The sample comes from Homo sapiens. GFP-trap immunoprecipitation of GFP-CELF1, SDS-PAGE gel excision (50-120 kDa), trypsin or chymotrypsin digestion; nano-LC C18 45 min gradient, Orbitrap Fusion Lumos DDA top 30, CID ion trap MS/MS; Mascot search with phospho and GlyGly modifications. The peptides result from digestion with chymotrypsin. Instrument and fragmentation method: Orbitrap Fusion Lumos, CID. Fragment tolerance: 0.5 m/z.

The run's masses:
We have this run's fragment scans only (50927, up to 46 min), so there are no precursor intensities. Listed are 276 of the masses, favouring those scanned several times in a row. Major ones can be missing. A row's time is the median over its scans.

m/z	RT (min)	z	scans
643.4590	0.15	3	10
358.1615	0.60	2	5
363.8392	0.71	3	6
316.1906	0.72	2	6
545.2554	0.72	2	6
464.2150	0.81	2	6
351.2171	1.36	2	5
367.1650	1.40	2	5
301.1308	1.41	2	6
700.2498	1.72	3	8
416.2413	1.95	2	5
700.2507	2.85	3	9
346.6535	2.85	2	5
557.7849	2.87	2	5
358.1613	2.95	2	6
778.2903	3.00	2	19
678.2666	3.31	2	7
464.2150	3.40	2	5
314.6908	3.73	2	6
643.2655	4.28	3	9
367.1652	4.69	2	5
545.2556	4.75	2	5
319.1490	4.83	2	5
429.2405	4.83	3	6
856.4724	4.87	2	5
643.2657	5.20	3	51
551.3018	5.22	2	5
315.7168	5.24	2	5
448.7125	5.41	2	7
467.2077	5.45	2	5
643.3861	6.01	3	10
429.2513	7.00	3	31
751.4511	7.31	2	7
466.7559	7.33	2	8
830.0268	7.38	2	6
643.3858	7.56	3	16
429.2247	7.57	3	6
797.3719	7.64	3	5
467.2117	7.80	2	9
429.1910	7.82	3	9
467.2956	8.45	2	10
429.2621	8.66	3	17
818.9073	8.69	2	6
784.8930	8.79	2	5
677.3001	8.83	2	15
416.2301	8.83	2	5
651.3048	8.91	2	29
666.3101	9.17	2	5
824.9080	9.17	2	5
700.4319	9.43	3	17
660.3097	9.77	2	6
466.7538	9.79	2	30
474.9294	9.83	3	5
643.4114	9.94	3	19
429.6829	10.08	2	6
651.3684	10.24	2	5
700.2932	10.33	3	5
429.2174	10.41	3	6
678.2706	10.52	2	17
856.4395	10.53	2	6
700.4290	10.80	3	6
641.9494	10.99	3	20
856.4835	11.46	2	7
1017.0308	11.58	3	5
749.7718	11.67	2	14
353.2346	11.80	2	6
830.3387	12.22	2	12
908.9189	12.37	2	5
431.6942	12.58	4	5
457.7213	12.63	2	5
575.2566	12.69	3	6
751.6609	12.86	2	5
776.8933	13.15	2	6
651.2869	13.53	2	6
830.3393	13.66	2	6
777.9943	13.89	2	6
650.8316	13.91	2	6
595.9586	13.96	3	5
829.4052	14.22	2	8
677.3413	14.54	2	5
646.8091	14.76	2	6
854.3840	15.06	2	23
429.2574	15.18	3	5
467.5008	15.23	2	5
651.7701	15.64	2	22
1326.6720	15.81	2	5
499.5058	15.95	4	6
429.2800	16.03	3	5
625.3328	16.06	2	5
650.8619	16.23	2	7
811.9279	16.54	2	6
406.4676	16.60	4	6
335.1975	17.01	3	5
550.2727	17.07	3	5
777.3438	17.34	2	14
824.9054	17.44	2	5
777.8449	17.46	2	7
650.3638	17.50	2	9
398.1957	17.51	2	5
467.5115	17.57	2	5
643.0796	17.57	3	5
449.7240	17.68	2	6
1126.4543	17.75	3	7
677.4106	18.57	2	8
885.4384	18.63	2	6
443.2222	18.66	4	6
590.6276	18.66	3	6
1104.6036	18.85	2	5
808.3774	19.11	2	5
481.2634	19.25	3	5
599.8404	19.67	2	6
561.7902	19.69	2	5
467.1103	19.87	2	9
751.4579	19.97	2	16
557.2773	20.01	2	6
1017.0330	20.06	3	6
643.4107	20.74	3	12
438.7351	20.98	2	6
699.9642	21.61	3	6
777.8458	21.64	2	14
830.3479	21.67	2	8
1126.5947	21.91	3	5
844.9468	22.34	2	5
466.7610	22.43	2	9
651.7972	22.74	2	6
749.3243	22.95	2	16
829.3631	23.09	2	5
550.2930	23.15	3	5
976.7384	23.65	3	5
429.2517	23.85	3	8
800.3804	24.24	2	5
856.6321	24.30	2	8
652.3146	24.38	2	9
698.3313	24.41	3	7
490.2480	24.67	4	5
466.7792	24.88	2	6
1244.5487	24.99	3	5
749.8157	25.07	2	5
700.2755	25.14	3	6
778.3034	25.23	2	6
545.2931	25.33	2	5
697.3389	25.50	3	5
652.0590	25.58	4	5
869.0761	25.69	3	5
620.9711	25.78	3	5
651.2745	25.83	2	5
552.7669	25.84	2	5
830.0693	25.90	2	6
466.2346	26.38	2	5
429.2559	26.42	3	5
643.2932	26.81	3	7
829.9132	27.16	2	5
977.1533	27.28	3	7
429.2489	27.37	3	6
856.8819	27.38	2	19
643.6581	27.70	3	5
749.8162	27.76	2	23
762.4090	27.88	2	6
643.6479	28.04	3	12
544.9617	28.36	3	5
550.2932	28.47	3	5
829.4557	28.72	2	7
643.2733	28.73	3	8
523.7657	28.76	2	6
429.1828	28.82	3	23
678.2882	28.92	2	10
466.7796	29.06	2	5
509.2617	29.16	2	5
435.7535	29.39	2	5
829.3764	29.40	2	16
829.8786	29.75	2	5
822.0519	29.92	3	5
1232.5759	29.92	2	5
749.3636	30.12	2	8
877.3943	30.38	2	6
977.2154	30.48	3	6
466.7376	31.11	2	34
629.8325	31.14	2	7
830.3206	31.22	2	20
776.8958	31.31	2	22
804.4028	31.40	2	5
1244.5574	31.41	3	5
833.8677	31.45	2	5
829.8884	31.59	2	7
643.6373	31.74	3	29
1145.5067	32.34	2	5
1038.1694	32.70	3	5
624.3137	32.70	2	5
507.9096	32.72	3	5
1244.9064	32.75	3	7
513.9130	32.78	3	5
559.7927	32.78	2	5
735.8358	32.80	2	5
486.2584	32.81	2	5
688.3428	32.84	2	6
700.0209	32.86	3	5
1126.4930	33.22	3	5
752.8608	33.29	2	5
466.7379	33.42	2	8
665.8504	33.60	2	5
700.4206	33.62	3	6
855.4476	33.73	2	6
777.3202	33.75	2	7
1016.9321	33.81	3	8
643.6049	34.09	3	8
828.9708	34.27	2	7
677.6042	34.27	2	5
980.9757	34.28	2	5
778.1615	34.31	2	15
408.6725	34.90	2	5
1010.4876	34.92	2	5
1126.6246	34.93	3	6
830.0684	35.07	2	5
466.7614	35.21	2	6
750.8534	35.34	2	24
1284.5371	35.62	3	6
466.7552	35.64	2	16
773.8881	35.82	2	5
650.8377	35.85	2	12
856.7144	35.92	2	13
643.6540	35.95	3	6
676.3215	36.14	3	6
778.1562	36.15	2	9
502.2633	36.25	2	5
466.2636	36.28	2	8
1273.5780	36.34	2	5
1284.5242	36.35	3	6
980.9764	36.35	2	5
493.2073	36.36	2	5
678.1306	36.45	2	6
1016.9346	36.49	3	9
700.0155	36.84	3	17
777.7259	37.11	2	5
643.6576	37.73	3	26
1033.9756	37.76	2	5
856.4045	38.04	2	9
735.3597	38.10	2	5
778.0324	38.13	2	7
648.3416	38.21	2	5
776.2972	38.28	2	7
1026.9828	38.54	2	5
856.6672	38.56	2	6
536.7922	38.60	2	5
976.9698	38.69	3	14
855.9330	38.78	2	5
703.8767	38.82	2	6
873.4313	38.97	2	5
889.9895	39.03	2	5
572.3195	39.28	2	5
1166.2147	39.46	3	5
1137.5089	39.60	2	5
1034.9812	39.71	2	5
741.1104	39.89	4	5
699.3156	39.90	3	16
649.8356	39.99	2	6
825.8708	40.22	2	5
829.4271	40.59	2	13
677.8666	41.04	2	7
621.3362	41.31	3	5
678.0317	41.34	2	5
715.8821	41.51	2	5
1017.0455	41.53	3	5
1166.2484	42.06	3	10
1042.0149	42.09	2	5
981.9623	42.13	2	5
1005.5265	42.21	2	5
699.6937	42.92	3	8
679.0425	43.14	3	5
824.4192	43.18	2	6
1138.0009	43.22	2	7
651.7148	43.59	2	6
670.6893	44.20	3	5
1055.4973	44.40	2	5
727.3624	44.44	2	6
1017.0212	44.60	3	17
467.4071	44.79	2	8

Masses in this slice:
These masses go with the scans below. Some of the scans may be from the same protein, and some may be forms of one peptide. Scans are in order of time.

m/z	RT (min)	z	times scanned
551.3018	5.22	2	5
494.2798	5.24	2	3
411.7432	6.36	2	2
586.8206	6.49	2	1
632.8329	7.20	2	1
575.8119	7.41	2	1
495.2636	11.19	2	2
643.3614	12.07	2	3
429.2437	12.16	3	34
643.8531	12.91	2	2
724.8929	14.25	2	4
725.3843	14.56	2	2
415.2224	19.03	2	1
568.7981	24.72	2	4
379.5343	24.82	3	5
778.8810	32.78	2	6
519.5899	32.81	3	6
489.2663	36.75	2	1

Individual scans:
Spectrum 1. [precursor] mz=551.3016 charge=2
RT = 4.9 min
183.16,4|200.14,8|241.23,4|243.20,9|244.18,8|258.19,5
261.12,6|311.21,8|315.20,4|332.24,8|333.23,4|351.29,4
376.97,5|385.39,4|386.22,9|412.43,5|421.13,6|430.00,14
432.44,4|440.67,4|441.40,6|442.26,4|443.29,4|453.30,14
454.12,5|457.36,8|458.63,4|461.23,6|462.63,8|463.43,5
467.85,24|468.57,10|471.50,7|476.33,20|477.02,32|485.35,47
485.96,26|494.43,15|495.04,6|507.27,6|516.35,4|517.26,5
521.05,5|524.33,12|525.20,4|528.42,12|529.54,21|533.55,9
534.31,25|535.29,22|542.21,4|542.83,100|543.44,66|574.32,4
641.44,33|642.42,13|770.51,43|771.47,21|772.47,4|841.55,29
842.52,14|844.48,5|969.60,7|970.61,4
Candidate sequences:
* TRKAALEAQN, almost certain, 99%
Protein: CUGBP Elav-like family member 1 (CELF1, Q92879) (or a close relative)
Fragment assignments: 261.12 -> y2, 332.24 -> y3, 461.23 -> y4, 574.32 -> y5, 844.48 -> y8, 258.19 -> b2, 386.22 -> b3, 457.36 -> b4, 528.42 -> b5, 641.44 -> b6, 770.51 -> b7, 841.55 -> b8, 969.60 -> b9, 485.35 -> b9²⁺, 243.20 -> y2-H2O, 315.20 -> y3-NH3, 443.29 -> y4-H2O, 241.23 -> b2-NH3, 642.42 -> b6 13C, 771.47 -> b7 13C, 842.52 -> b8 13C, 970.61 -> b9 13C

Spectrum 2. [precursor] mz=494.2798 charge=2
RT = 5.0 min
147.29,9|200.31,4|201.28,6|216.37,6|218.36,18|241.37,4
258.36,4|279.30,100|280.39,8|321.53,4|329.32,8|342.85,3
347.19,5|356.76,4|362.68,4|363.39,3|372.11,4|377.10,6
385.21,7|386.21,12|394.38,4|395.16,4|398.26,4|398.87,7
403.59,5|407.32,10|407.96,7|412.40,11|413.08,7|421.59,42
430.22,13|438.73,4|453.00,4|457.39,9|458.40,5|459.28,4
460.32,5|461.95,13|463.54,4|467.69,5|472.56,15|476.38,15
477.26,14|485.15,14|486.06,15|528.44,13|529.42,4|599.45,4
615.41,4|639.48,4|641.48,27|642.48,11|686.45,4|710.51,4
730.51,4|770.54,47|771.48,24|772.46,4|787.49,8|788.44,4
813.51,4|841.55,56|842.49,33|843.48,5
Relative to scan 1, this peptide measures about 114.04 Da lighter. Shared peaks include scan 1's b2, b3, b4, b5, b6, b7 and b8. Moved by the same mass: that scan's y2 to 147.29 (y1 here), y3 to 218.36 (y2 here), y4 to 347.19 (y3 here), y5 to 460.32 (y4 here), y8 to 730.51 (y7 here).
Candidate sequences:
* TRKAALEAQ, almost certain, 99%
Protein: CUGBP Elav-like family member 1 (CELF1, Q92879) (or a close relative)
Fragment assignments: 147.29 -> y1, 218.36 -> y2, 347.19 -> y3, 460.32 -> y4, 730.51 -> y7, 258.36 -> b2, 386.21 -> b3, 457.39 -> b4, 528.44 -> b5, 641.48 -> b6, 770.54 -> b7, 841.55 -> b8, 421.59 -> b8²⁺, 329.32 -> y3-H2O, 529.42 -> b5 13C, 642.48 -> b6 13C, 771.48 -> b7 13C, 842.49 -> b8 13C

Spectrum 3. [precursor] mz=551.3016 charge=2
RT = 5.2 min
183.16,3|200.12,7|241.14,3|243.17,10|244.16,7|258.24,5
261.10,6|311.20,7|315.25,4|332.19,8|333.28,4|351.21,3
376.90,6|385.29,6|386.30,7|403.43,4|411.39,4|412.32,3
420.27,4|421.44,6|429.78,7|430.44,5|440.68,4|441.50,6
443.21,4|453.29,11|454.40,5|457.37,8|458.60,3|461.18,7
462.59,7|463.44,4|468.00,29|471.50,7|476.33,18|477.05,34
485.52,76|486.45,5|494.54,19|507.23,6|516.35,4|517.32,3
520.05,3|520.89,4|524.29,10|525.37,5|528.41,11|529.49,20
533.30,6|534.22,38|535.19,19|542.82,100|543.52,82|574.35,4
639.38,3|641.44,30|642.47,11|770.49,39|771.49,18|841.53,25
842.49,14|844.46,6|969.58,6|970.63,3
Same precursor as scan 1 and at about the same time. Recurring here: scan 1's b8, b9, b9²⁺, y2, y3, y4, y5 and y8.
Candidate sequences:
* TRKAALEAQN, almost certain, 99%
Protein: CUGBP Elav-like family member 1 (CELF1, Q92879) (or a close relative)
Fragment assignments: 261.10 -> y2, 332.19 -> y3, 461.18 -> y4, 574.35 -> y5, 844.46 -> y8, 258.24 -> b2, 386.30 -> b3, 457.37 -> b4, 528.41 -> b5, 641.44 -> b6, 770.49 -> b7, 841.53 -> b8, 969.58 -> b9, 485.52 -> b9²⁺, 243.17 -> y2-H2O, 315.25 -> y3-NH3, 443.21 -> y4-H2O, 241.14 -> b2-NH3, 476.33 -> b9-H2O²⁺, 642.47 -> b6 13C, 771.49 -> b7 13C, 842.49 -> b8 13C, 970.63 -> b9 13C

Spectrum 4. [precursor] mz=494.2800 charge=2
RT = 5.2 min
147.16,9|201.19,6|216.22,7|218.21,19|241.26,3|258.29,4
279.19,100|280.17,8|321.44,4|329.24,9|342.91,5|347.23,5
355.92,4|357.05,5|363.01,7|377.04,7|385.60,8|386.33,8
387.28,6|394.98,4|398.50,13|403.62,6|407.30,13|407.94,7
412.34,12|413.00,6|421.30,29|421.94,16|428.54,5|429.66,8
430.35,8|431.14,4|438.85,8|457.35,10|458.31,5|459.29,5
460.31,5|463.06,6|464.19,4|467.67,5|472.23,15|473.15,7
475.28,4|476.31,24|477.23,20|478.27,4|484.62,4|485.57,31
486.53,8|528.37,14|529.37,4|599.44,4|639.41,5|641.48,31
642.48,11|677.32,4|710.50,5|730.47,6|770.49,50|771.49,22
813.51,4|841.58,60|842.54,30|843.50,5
Same precursor as scan 2 and at about the same time. The peaks in common include scan 2's b7, b8, b8²⁺, y1, y2, y3, y4 and y7.
Candidate sequences:
* TRKAALEAQ, almost certain, 99%
Protein: CUGBP Elav-like family member 1 (CELF1, Q92879) (or a close relative)
Fragment assignments: 147.16 -> y1, 218.21 -> y2, 347.23 -> y3, 460.31 -> y4, 730.47 -> y7, 258.29 -> b2, 386.33 -> b3, 457.35 -> b4, 528.37 -> b5, 641.48 -> b6, 770.49 -> b7, 841.58 -> b8, 421.30 -> b8²⁺, 201.19 -> y2-NH3, 329.24 -> y3-H2O, 241.26 -> b2-NH3, 485.57 -> precursor-H2O²⁺, 529.37 -> b5 13C, 642.48 -> b6 13C, 771.49 -> b7 13C, 842.54 -> b8 13C

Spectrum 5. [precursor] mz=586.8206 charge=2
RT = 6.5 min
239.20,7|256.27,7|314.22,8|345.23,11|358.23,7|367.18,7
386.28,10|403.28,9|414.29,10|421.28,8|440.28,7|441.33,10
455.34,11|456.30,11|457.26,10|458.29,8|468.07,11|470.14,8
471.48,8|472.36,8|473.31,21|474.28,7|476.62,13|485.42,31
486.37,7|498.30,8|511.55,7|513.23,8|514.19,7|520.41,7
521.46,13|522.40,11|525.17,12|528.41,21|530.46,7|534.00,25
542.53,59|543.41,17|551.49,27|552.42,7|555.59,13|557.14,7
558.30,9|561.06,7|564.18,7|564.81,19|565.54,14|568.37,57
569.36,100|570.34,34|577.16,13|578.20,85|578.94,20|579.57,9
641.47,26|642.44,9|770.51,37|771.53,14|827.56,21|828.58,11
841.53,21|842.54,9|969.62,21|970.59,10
Relative to scan 1, this peptide measures about 71.04 Da heavier. The peaks in common include that scan's b3, b5, b6, b7, b8, b9 and b9²⁺. Moved by the same mass: scan 1's y3 to 403.28 (y4 here).
Candidate sequences:
* TRKAALEAQNA, almost certain, 99%
Protein: CUGBP Elav-like family member 1 (CELF1, Q92879) (or a close relative)
Fragment assignments: 403.28 -> y4, 386.28 -> b3, 528.41 -> b5, 641.47 -> b6, 770.51 -> b7, 841.53 -> b8, 969.62 -> b9, 485.42 -> b9²⁺, 542.53 -> b10²⁺, 314.22 -> y3-H2O, 440.28 -> b4-NH3, 358.23 -> a3, 578.20 -> precursor-H2O²⁺, 642.44 -> b6 13C, 771.53 -> b7 13C, 842.54 -> b8 13C, 970.59 -> b9 13C

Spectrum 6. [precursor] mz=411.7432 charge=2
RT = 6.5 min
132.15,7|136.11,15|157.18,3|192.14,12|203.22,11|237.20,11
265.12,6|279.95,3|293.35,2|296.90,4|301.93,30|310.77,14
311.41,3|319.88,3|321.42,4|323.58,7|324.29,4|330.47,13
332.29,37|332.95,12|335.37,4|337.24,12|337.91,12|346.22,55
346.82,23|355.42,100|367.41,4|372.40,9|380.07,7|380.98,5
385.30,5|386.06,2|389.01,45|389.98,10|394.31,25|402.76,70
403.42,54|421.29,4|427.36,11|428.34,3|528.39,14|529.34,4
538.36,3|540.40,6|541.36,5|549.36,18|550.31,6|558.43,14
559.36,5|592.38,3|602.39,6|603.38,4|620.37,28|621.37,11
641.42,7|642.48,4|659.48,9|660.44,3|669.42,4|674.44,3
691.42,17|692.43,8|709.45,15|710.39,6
Candidate sequences:
* YTRKAAL, highly likely, 95%
Protein: CUGBP Elav-like family member 1 (CELF1, Q92879) (or a close relative)
Fragment assignments: 132.15 -> y1, 203.22 -> y2, 558.43 -> y5, 659.48 -> y6, 330.47 -> y6²⁺, 265.12 -> b2, 421.29 -> b3, 549.36 -> b4, 620.37 -> b5, 310.77 -> b5²⁺, 691.42 -> b6, 346.22 -> b6²⁺, 385.30 -> y4-NH3, 540.40 -> y5-H2O, 641.42 -> y6-H2O, 602.39 -> b5-H2O, 674.44 -> b6-NH3, 237.20 -> a2, 592.38 -> a5, 402.76 -> precursor-H2O²⁺, 550.31 -> b4 13C, 559.36 -> y5 13C, 621.37 -> b5 13C, 660.44 -> y6 13C, 692.43 -> b6 13C

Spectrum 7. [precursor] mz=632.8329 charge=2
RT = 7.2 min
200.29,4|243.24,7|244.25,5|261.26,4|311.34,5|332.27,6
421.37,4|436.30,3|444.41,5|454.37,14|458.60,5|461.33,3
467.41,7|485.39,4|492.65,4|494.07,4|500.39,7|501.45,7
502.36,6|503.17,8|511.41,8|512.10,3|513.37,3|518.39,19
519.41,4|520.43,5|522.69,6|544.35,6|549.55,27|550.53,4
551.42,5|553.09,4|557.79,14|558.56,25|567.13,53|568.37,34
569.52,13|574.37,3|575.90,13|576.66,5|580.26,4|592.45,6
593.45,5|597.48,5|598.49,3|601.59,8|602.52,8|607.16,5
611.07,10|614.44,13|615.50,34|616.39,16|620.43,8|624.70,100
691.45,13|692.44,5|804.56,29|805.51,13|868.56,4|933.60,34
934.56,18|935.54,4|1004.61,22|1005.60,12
Against scan 1, this peptide measures about 163.06 Da heavier. Shared peaks include that scan's y2, y3, y4 and y5. Shifted by that mass: scan 1's b2 to 421.37 (b3 here), b3 to 549.55 (b4 here), b4 to 620.43 (b5 here), b5 to 691.45 (b6 here), b6 to 804.56 (b7 here).
Candidate sequences:
* YTRKAALEAQN, almost certain, 99%
Protein: CUGBP Elav-like family member 1 (CELF1, Q92879) (or a close relative)
Fragment assignments: 261.26 -> y2, 332.27 -> y3, 461.33 -> y4, 574.37 -> y5, 551.42 -> y10²⁺, 421.37 -> b3, 549.55 -> b4, 620.43 -> b5, 691.45 -> b6, 804.56 -> b7, 933.60 -> b8, 1004.61 -> b9, 567.13 -> b10²⁺, 243.24 -> y2-H2O, 592.45 -> a5, 550.53 -> b4 13C, 692.44 -> b6 13C, 805.51 -> b7 13C, 934.56 -> b8 13C, 1005.60 -> b9 13C

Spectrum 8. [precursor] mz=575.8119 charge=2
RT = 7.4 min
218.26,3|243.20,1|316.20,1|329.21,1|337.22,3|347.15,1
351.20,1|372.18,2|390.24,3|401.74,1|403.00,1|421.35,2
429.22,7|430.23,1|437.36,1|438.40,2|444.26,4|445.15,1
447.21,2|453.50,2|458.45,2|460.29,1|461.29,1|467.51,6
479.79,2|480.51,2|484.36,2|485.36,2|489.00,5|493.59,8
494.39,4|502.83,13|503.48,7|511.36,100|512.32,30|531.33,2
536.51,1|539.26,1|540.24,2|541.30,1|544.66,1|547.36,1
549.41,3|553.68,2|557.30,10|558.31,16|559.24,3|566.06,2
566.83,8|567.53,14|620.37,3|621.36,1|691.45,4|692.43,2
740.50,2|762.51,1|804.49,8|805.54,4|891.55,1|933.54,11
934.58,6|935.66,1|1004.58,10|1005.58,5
Against scan 7, the neutral mass is about 114.04 Da lighter. The peaks in common include scan 7's b3, b4, b5, b6, b7, b8 and b9. Moved by the same mass: that scan's y3 to 218.26 (y2 here).
Candidate sequences:
* YTRKAALEAQ, almost certain, 99%
Protein: CUGBP Elav-like family member 1 (CELF1, Q92879) (or a close relative)
Fragment assignments: 218.26 -> y2, 421.35 -> b3, 549.41 -> b4, 620.37 -> b5, 691.45 -> b6, 804.49 -> b7, 933.54 -> b8, 1004.58 -> b9, 502.83 -> b9²⁺, 566.83 -> precursor-H2O²⁺, 621.36 -> b5 13C, 692.43 -> b6 13C, 805.54 -> b7 13C, 934.58 -> b8 13C, 1005.58 -> b9 13C

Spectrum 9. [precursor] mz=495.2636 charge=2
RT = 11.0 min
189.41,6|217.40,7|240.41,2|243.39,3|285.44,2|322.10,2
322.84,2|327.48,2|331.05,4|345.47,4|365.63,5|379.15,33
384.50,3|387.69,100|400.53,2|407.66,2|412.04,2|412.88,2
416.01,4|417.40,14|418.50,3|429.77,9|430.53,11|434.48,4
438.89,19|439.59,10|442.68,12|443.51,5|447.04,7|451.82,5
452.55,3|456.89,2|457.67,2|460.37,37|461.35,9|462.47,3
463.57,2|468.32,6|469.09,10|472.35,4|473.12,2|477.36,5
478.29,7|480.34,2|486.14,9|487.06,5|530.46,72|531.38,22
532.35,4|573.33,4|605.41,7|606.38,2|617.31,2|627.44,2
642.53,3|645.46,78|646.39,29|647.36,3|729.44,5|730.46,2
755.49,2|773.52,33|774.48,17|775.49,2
Candidate sequences:
* SEKDLREL, highly likely, 95%
Protein: CUGBP Elav-like family member 1 (CELF1, Q92879)
Fragment assignments: 417.40 -> y3, 530.46 -> y4, 645.46 -> y5, 773.52 -> y6, 387.69 -> y6²⁺, 460.37 -> b4, 573.33 -> b5, 729.44 -> b6, 429.77 -> b7²⁺, 627.44 -> y5-H2O, 755.49 -> y6-H2O, 486.14 -> precursor-H2O²⁺, 418.50 -> y3 13C, 461.35 -> b4 13C, 531.38 -> y4 13C, 646.39 -> y5 13C, 730.46 -> b6 13C, 774.48 -> y6 13C

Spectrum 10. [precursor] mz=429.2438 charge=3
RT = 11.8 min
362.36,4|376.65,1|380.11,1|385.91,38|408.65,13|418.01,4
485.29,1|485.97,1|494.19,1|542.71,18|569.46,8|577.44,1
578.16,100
Candidate sequences:
* TRKAALEAQNAL, highly likely, 90%
Protein: CUGBP Elav-like family member 1 (CELF1, Q92879) (or a close relative)
Fragment assignments: 385.91 -> b7²⁺, 542.71 -> b10²⁺, 578.16 -> b11²⁺

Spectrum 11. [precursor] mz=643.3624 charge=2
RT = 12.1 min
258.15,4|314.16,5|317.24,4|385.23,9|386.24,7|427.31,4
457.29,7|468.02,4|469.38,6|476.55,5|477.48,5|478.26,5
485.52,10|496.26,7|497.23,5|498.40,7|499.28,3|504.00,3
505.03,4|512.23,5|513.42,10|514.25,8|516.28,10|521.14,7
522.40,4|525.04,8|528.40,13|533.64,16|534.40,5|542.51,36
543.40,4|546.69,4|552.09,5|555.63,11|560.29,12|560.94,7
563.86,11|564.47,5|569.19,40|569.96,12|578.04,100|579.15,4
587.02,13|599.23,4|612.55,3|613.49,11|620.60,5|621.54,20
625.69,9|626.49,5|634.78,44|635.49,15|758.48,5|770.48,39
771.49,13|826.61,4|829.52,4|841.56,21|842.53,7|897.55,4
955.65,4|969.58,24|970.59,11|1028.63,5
Relative to scan 5, the neutral mass is about 113.08 Da heavier. Recurring here: that scan's b5, b7, b8, b9, b9²⁺ and b10²⁺. Moved by the same mass: scan 5's y4 to 516.28 (y5 here).
Candidate sequences:
* TRKAALEAQNAL, almost certain, 99%
Protein: CUGBP Elav-like family member 1 (CELF1, Q92879) (or a close relative)
Fragment assignments: 317.24 -> y3, 516.28 -> y5, 758.48 -> y7, 829.52 -> y8, 1028.63 -> y10, 258.15 -> b2, 457.29 -> b4, 528.40 -> b5, 770.48 -> b7, 841.56 -> b8, 969.58 -> b9, 485.52 -> b9²⁺, 542.51 -> b10²⁺, 578.04 -> b11²⁺, 427.31 -> y4-H2O, 634.78 -> precursor-H2O²⁺, 771.49 -> b7 13C, 842.53 -> b8 13C, 970.59 -> b9 13C

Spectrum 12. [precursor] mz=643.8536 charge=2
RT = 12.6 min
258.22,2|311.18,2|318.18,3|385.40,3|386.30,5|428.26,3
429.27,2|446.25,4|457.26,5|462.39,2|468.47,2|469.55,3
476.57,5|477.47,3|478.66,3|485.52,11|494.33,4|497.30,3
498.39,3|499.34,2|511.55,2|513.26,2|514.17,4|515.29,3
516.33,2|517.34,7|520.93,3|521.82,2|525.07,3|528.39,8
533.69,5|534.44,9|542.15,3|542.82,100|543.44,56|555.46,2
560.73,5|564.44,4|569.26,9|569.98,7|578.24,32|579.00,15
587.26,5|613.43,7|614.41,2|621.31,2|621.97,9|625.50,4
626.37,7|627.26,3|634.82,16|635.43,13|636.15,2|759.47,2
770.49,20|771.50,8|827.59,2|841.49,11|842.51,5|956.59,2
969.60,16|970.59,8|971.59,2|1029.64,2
Relative to scan 11, this peptide measures about 0.98 Da heavier. Shared peaks include that scan's b4, b5, b7, b8, b9, b9²⁺, b10²⁺ and b11²⁺.
Candidate sequences:
* TRKAALEAQN[Deamidated]AL, highly likely, 95%
Protein: CUGBP Elav-like family member 1 (CELF1, Q92879) (or a close relative)
Fragment assignments: 318.18 -> y3, 446.25 -> y4, 517.34 -> y5, 759.47 -> y7, 1029.64 -> y10, 258.22 -> b2, 386.30 -> b3, 457.26 -> b4, 528.39 -> b5, 770.49 -> b7, 841.49 -> b8, 969.60 -> b9, 485.52 -> b9²⁺, 542.82 -> b10²⁺, 578.24 -> b11²⁺, 428.26 -> y4-H2O, 613.43 -> a6, 634.82 -> precursor-H2O²⁺, 771.50 -> b7 13C, 842.51 -> b8 13C, 970.59 -> b9 13C

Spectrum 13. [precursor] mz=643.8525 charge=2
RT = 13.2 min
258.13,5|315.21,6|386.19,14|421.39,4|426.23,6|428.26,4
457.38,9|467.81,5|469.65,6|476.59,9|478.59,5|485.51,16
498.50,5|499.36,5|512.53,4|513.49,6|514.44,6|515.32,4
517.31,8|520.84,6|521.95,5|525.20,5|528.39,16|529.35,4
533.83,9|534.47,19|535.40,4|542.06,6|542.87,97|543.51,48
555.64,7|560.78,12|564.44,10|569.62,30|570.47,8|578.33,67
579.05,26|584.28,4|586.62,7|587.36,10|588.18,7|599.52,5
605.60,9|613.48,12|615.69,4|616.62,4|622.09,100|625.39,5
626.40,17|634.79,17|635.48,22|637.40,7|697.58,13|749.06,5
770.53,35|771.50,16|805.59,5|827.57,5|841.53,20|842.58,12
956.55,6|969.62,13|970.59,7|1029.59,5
The same precursor as scan 12. Recurring here: that scan's b7, b8, b9, b9²⁺, b10²⁺, b11²⁺, y5 and y10.
Candidate sequences:
* TRKAALEAQN[Deamidated]AL, highly likely, 90%
* TRKAALEAQ[Deamidated]NAL, less likely, 10%
Too few site-determining ions to place the modification firmly.
Protein: CUGBP Elav-like family member 1 (CELF1, Q92879) (or a close relative)
Fragment assignments (best match): 517.31 -> y5, 1029.59 -> y10, 258.13 -> b2, 386.19 -> b3, 457.38 -> b4, 528.39 -> b5, 770.53 -> b7, 841.53 -> b8, 969.62 -> b9, 485.51 -> b9²⁺, 542.87 -> b10²⁺, 578.33 -> b11²⁺, 428.26 -> y4-H2O, 499.36 -> y5-H2O, 613.48 -> a6, 634.79 -> precursor-H2O²⁺, 529.35 -> b5 13C, 771.50 -> b7 13C, 842.58 -> b8 13C, 970.59 -> b9 13C

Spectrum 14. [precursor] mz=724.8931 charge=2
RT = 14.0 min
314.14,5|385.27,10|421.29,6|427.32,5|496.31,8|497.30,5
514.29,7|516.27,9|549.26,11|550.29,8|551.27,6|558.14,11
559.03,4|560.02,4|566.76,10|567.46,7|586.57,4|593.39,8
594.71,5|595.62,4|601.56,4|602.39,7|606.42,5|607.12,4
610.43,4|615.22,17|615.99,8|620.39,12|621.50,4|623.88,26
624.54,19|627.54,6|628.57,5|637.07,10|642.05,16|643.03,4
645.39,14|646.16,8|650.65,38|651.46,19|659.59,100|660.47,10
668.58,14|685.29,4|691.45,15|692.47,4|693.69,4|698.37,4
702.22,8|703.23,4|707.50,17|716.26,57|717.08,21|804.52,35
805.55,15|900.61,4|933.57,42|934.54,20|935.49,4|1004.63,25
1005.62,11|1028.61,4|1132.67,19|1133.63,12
Compared with scan 11, the neutral mass is about 163.06 Da heavier. Shared peaks include scan 11's y5 and y10. Moved by the same mass: that scan's b2 to 421.29 (b3 here), b4 to 620.39 (b5 here), b5 to 691.45 (b6 here), b7 to 933.57 (b8 here), b8 to 1004.63 (b9 here).
Candidate sequences:
* YTRKAALEAQNAL, almost certain, 99%
Protein: CUGBP Elav-like family member 1 (CELF1, Q92879) (or a close relative)
Fragment assignments: 516.27 -> y5, 645.39 -> y6, 900.61 -> y9, 1028.61 -> y10, 421.29 -> b3, 549.26 -> b4, 620.39 -> b5, 691.45 -> b6, 804.52 -> b7, 933.57 -> b8, 1004.63 -> b9, 1132.67 -> b10, 623.88 -> b11²⁺, 659.59 -> b12²⁺, 427.32 -> y4-H2O, 602.39 -> b5-H2O, 716.26 -> precursor-H2O²⁺, 621.50 -> b5 13C, 692.47 -> b6 13C, 805.55 -> b7 13C, 934.54 -> b8 13C, 1005.62 -> b9 13C, 1133.63 -> b10 13C

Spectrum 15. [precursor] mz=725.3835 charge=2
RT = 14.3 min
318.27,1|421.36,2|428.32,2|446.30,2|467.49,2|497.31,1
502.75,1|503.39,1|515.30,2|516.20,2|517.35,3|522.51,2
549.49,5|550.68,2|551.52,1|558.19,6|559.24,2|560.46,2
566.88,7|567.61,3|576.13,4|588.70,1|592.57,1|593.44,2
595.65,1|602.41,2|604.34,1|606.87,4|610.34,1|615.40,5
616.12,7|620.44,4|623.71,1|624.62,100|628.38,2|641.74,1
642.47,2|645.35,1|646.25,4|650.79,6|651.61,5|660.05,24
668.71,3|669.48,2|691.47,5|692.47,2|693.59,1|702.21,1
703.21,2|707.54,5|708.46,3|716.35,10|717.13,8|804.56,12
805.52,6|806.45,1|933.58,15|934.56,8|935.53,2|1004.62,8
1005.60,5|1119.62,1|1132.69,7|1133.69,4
Compared with scan 14, this peptide measures about 0.98 Da heavier. The peaks in common include that scan's b4, b5, b6, b7, b8, b9, b10 and b12²⁺.
Candidate sequences:
* YTRKAALEAQN[Deamidated]AL, highly likely, 95%
Protein: CUGBP Elav-like family member 1 (CELF1, Q92879) (or a close relative)
Fragment assignments: 446.30 -> y4, 517.35 -> y5, 593.44 -> y11²⁺, 549.49 -> b4, 620.44 -> b5, 691.47 -> b6, 804.56 -> b7, 933.58 -> b8, 1004.62 -> b9, 1132.69 -> b10, 624.62 -> b11²⁺, 660.05 -> b12²⁺, 602.41 -> b5-H2O, 716.35 -> precursor-H2O²⁺, 550.68 -> b4 13C, 692.47 -> b6 13C, 805.52 -> b7 13C, 934.56 -> b8 13C, 1005.60 -> b9 13C, 1133.69 -> b10 13C

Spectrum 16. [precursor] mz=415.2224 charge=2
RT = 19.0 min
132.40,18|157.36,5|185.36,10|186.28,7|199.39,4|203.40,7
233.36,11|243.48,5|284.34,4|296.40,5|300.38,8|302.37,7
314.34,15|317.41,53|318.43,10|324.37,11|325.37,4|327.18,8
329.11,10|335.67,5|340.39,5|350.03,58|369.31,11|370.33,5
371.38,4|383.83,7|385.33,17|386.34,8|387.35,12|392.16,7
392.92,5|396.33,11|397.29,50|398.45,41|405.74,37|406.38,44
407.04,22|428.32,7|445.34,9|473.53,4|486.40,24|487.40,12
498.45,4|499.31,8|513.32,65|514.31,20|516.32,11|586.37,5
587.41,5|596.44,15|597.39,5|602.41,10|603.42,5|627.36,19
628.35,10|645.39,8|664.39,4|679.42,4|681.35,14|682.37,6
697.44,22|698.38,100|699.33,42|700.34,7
Against scan 11, the neutral mass is about 456.28 Da lighter. Recurring here: that scan's y3 and y5. Shifted by that mass: that scan's b7 to 314.34 (b3 here), b8 to 385.33 (b4 here), b9 to 513.32 (b5 here).
Candidate sequences:
* ALEAQNAL, almost certain, 99%
Protein: CUGBP Elav-like family member 1 (CELF1, Q92879) (or a close relative)
Fragment assignments: 317.41 -> y3, 445.34 -> y4, 516.32 -> y5, 645.39 -> y6, 314.34 -> b3, 385.33 -> b4, 513.32 -> b5, 627.36 -> b6, 698.38 -> b7, 428.32 -> y4-NH3, 499.31 -> y5-NH3, 681.35 -> b7-NH3, 157.36 -> a2, 406.38 -> precursor-H2O²⁺, 514.31 -> b5 13C, 682.37 -> b7-NH3 13C, 699.33 -> b7 13C

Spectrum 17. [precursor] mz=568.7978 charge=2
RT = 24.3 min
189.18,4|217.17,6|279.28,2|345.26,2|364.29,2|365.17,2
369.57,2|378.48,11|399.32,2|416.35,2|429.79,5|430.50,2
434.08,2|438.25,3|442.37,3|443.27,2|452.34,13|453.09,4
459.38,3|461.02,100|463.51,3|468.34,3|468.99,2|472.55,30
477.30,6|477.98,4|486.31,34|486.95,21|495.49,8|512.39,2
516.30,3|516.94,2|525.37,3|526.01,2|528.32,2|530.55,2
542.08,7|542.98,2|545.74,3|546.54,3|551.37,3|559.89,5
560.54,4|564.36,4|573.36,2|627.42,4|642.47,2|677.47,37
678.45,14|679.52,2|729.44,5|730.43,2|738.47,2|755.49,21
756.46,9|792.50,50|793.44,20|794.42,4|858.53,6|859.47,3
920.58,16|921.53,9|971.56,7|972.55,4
Relative to scan 9, this peptide measures about 147.07 Da heavier. Shared peaks include scan 9's b5 and b6. Shifted by that mass, divided by the ion's charge: that scan's y3 to 564.36 (y4 here), y4 to 677.47 (y5 here), y5 to 792.50 (y6 here), y6 to 920.58 (y7 here), y6²⁺ to 461.02 (y7²⁺ here).
Candidate sequences:
* SEKDLRELF, almost certain, 99%
Protein: CUGBP Elav-like family member 1 (CELF1, Q92879)
Fragment assignments: 279.28 -> y2, 564.36 -> y4, 677.47 -> y5, 792.50 -> y6, 920.58 -> y7, 461.02 -> y7²⁺, 525.37 -> y8²⁺, 217.17 -> b2, 345.26 -> b3, 573.36 -> b5, 729.44 -> b6, 858.53 -> b7, 971.56 -> b8, 486.31 -> b8²⁺, 442.37 -> b4-H2O, 189.18 -> a2, 559.89 -> precursor-H2O²⁺, 678.45 -> y5 13C, 730.43 -> b6 13C, 793.44 -> y6 13C, 859.47 -> b7 13C, 921.53 -> y7 13C, 972.55 -> b8 13C

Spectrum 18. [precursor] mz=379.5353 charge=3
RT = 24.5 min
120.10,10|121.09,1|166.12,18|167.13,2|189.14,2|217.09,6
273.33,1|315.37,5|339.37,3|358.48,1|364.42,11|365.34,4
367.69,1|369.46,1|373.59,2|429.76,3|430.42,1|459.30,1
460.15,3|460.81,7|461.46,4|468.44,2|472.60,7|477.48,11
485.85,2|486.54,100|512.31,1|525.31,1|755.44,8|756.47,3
Same neutral mass as scan 17, in a different charge state and at about the same time. Recurring here: scan 17's b2, b8²⁺ and y7²⁺.
Candidate sequences:
* SEKDLRELF, almost certain, 99%
Protein: CUGBP Elav-like family member 1 (CELF1, Q92879)
Fragment assignments: 166.12 -> y1, 339.37 -> y5²⁺, 460.81 -> y7²⁺, 217.09 -> b2, 460.15 -> b4, 429.76 -> b7²⁺, 486.54 -> b8²⁺, 477.48 -> b8-H2O²⁺, 189.14 -> a2, 120.10 -> imm F

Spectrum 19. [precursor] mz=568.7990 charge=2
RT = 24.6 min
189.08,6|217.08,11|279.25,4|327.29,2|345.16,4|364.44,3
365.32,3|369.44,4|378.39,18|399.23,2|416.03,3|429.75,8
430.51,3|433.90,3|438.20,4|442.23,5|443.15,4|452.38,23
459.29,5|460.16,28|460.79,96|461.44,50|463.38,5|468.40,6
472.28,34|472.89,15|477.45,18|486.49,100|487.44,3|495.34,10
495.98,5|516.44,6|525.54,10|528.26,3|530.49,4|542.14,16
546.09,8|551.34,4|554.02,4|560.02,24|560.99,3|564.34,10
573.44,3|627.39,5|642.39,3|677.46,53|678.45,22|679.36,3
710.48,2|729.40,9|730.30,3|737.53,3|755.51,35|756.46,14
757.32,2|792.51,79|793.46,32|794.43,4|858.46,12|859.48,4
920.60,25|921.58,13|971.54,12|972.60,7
Same neutral mass as scan 18, in a different charge state and at about the same time. Recurring here: scan 18's b2, b4, b8²⁺ and y7²⁺.
Candidate sequences:
* SEKDLRELF, almost certain, 99%
Protein: CUGBP Elav-like family member 1 (CELF1, Q92879)
Fragment assignments: 279.25 -> y2, 564.34 -> y4, 677.46 -> y5, 792.51 -> y6, 920.60 -> y7, 460.79 -> y7²⁺, 525.54 -> y8²⁺, 217.08 -> b2, 345.16 -> b3, 460.16 -> b4, 573.44 -> b5, 729.40 -> b6, 858.46 -> b7, 971.54 -> b8, 486.49 -> b8²⁺, 327.29 -> b3-H2O, 442.23 -> b4-H2O, 189.08 -> a2, 560.02 -> precursor-H2O²⁺, 678.45 -> y5 13C, 730.30 -> b6 13C, 793.46 -> y6 13C, 859.48 -> b7 13C, 921.58 -> y7 13C, 972.60 -> b8 13C

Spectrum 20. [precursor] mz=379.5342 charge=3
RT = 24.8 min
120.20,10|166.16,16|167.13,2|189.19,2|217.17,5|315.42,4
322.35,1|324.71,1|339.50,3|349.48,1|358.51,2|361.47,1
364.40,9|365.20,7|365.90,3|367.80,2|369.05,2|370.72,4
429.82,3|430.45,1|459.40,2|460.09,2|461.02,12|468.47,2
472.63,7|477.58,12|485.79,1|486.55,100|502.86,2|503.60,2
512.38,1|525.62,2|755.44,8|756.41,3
The same neutral mass as scan 17, in a different charge state. Shared peaks include scan 17's b2, b8²⁺, y7²⁺ and y8²⁺.
Candidate sequences:
* SEKDLRELF, almost certain, 99%
Protein: CUGBP Elav-like family member 1 (CELF1, Q92879)
Fragment assignments: 166.16 -> y1, 339.50 -> y5²⁺, 461.02 -> y7²⁺, 525.62 -> y8²⁺, 217.17 -> b2, 460.09 -> b4, 429.82 -> b7²⁺, 486.55 -> b8²⁺, 477.58 -> b8-H2O²⁺, 189.19 -> a2, 120.20 -> imm F

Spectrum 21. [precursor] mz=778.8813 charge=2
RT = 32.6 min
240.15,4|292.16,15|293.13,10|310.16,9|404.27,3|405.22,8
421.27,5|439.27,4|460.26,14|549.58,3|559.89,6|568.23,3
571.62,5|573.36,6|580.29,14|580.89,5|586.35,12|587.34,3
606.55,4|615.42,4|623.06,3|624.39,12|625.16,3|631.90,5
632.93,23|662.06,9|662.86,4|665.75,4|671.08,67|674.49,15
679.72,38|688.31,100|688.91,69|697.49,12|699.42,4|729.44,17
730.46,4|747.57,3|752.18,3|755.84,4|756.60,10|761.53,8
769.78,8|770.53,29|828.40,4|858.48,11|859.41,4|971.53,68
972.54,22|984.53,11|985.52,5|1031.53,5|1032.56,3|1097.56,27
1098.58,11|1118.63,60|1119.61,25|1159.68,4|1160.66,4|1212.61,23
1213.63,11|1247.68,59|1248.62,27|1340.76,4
Against scan 18, this peptide measures about 420.16 Da heavier. The peaks in common include scan 18's b4. Shifted by that mass, divided by the ion's charge: scan 18's y1 to 586.35 (y4 here), y7²⁺ to 671.08 (y10²⁺ here).
Candidate sequences:
* SEKDLRELFEQY, almost certain, 99%
Protein: CUGBP Elav-like family member 1 (CELF1, Q92879)
Fragment assignments: 310.16 -> y2, 439.27 -> y3, 586.35 -> y4, 699.42 -> y5, 828.40 -> y6, 984.53 -> y7, 1097.56 -> y8, 1212.61 -> y9, 1340.76 -> y10, 671.08 -> y10²⁺, 460.26 -> b4, 573.36 -> b5, 729.44 -> b6, 858.48 -> b7, 971.53 -> b8, 1118.63 -> b9, 559.89 -> b9²⁺, 1247.68 -> b10, 624.39 -> b10²⁺, 688.31 -> b11²⁺, 292.16 -> y2-H2O, 568.23 -> y4-H2O, 662.06 -> y10-H2O²⁺, 587.34 -> y4 13C, 730.46 -> b6 13C, 859.41 -> b7 13C, 972.54 -> b8 13C, 985.52 -> y7 13C, 1098.58 -> y8 13C, 1119.61 -> b9 13C, 1213.63 -> y9 13C, 1248.62 -> b10 13C

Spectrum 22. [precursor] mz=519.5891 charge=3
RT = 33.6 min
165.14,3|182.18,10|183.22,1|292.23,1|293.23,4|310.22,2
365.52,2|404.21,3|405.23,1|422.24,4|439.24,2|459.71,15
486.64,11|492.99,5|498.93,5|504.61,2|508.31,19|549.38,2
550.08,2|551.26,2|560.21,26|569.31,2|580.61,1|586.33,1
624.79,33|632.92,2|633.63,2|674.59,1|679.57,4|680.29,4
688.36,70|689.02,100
The same neutral mass as scan 21, in a different charge state. Shared peaks include scan 21's b9²⁺, b10²⁺, b11²⁺ and y2.
Candidate sequences:
* SEKDLRELFEQY, almost certain, 99%
Protein: CUGBP Elav-like family member 1 (CELF1, Q92879)
Fragment assignments: 182.18 -> y1, 310.22 -> y2, 492.99 -> y7²⁺, 549.38 -> y8²⁺, 486.64 -> b8²⁺, 560.21 -> b9²⁺, 624.79 -> b10²⁺, 688.36 -> b11²⁺, 459.71 -> b11³⁺, 293.23 -> y2-NH3, 422.24 -> y3-NH3, 679.57 -> b11-H2O²⁺

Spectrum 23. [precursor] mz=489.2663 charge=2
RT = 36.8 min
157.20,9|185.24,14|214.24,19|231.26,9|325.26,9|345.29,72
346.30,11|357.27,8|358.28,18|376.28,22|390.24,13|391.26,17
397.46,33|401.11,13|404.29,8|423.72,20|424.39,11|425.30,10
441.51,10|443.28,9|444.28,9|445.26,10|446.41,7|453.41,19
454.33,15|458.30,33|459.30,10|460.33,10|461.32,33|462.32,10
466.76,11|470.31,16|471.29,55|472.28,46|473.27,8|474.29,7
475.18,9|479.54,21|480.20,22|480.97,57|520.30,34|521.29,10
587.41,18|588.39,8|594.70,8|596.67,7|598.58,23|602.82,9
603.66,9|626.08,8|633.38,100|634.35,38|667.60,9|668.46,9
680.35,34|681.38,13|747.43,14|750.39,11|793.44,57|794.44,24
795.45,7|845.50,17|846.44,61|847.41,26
Candidate sequences:
* GAVYEINVL, almost certain, 99%
Protein: CUGBP Elav-like family member 1 (CELF1, Q92879)
Fragment assignments: 231.26 -> y2, 345.29 -> y3, 458.30 -> y4, 587.41 -> y5, 750.39 -> y6, 391.26 -> b4, 520.30 -> b5, 633.38 -> b6, 747.43 -> b7, 846.44 -> b8, 480.20 -> precursor-H2O²⁺, 459.30 -> y4 13C, 521.29 -> b5 13C, 588.39 -> y5 13C, 634.35 -> b6 13C, 847.41 -> b8 13C

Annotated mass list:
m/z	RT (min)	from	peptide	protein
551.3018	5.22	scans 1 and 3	TRKAALEAQN	CELF1 (or a close relative)
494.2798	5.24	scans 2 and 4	TRKAALEAQ	CELF1 (or a close relative)
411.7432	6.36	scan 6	YTRKAAL	CELF1 (or a close relative)
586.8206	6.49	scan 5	TRKAALEAQNA	CELF1 (or a close relative)
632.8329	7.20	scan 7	YTRKAALEAQN	CELF1 (or a close relative)
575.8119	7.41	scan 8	YTRKAALEAQ	CELF1 (or a close relative)
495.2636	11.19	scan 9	SEKDLREL	CELF1
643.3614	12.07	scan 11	TRKAALEAQNAL	CELF1 (or a close relative)
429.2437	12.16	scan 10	TRKAALEAQNAL	CELF1 (or a close relative)
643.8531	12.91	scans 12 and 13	TRKAALEAQN[Deamidated]AL	CELF1 (or a close relative)
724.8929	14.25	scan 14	YTRKAALEAQNAL	CELF1 (or a close relative)
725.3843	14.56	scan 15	YTRKAALEAQN[Deamidated]AL	CELF1 (or a close relative)
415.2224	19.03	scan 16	ALEAQNAL	CELF1 (or a close relative)
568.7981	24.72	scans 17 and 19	SEKDLRELF	CELF1
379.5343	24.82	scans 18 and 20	SEKDLRELF	CELF1
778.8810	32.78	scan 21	SEKDLRELFEQY	CELF1
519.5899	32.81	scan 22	SEKDLRELFEQY	CELF1
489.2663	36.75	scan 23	GAVYEINVL	CELF1

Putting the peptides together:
- Scans 1, 2, 3, 4, 5, 6, 7, 8, 9, 10, 11, 12, 13, 14, 15, 16, 17, 18, 19, 20, 21, 22 and 23: 13 peptides of CUGBP Elav-like family member 1 (CELF1, Q92879). These scans cover residues 28-48 and 67-79 of its 486 residues. 9 of the peptides could also come from a close relative.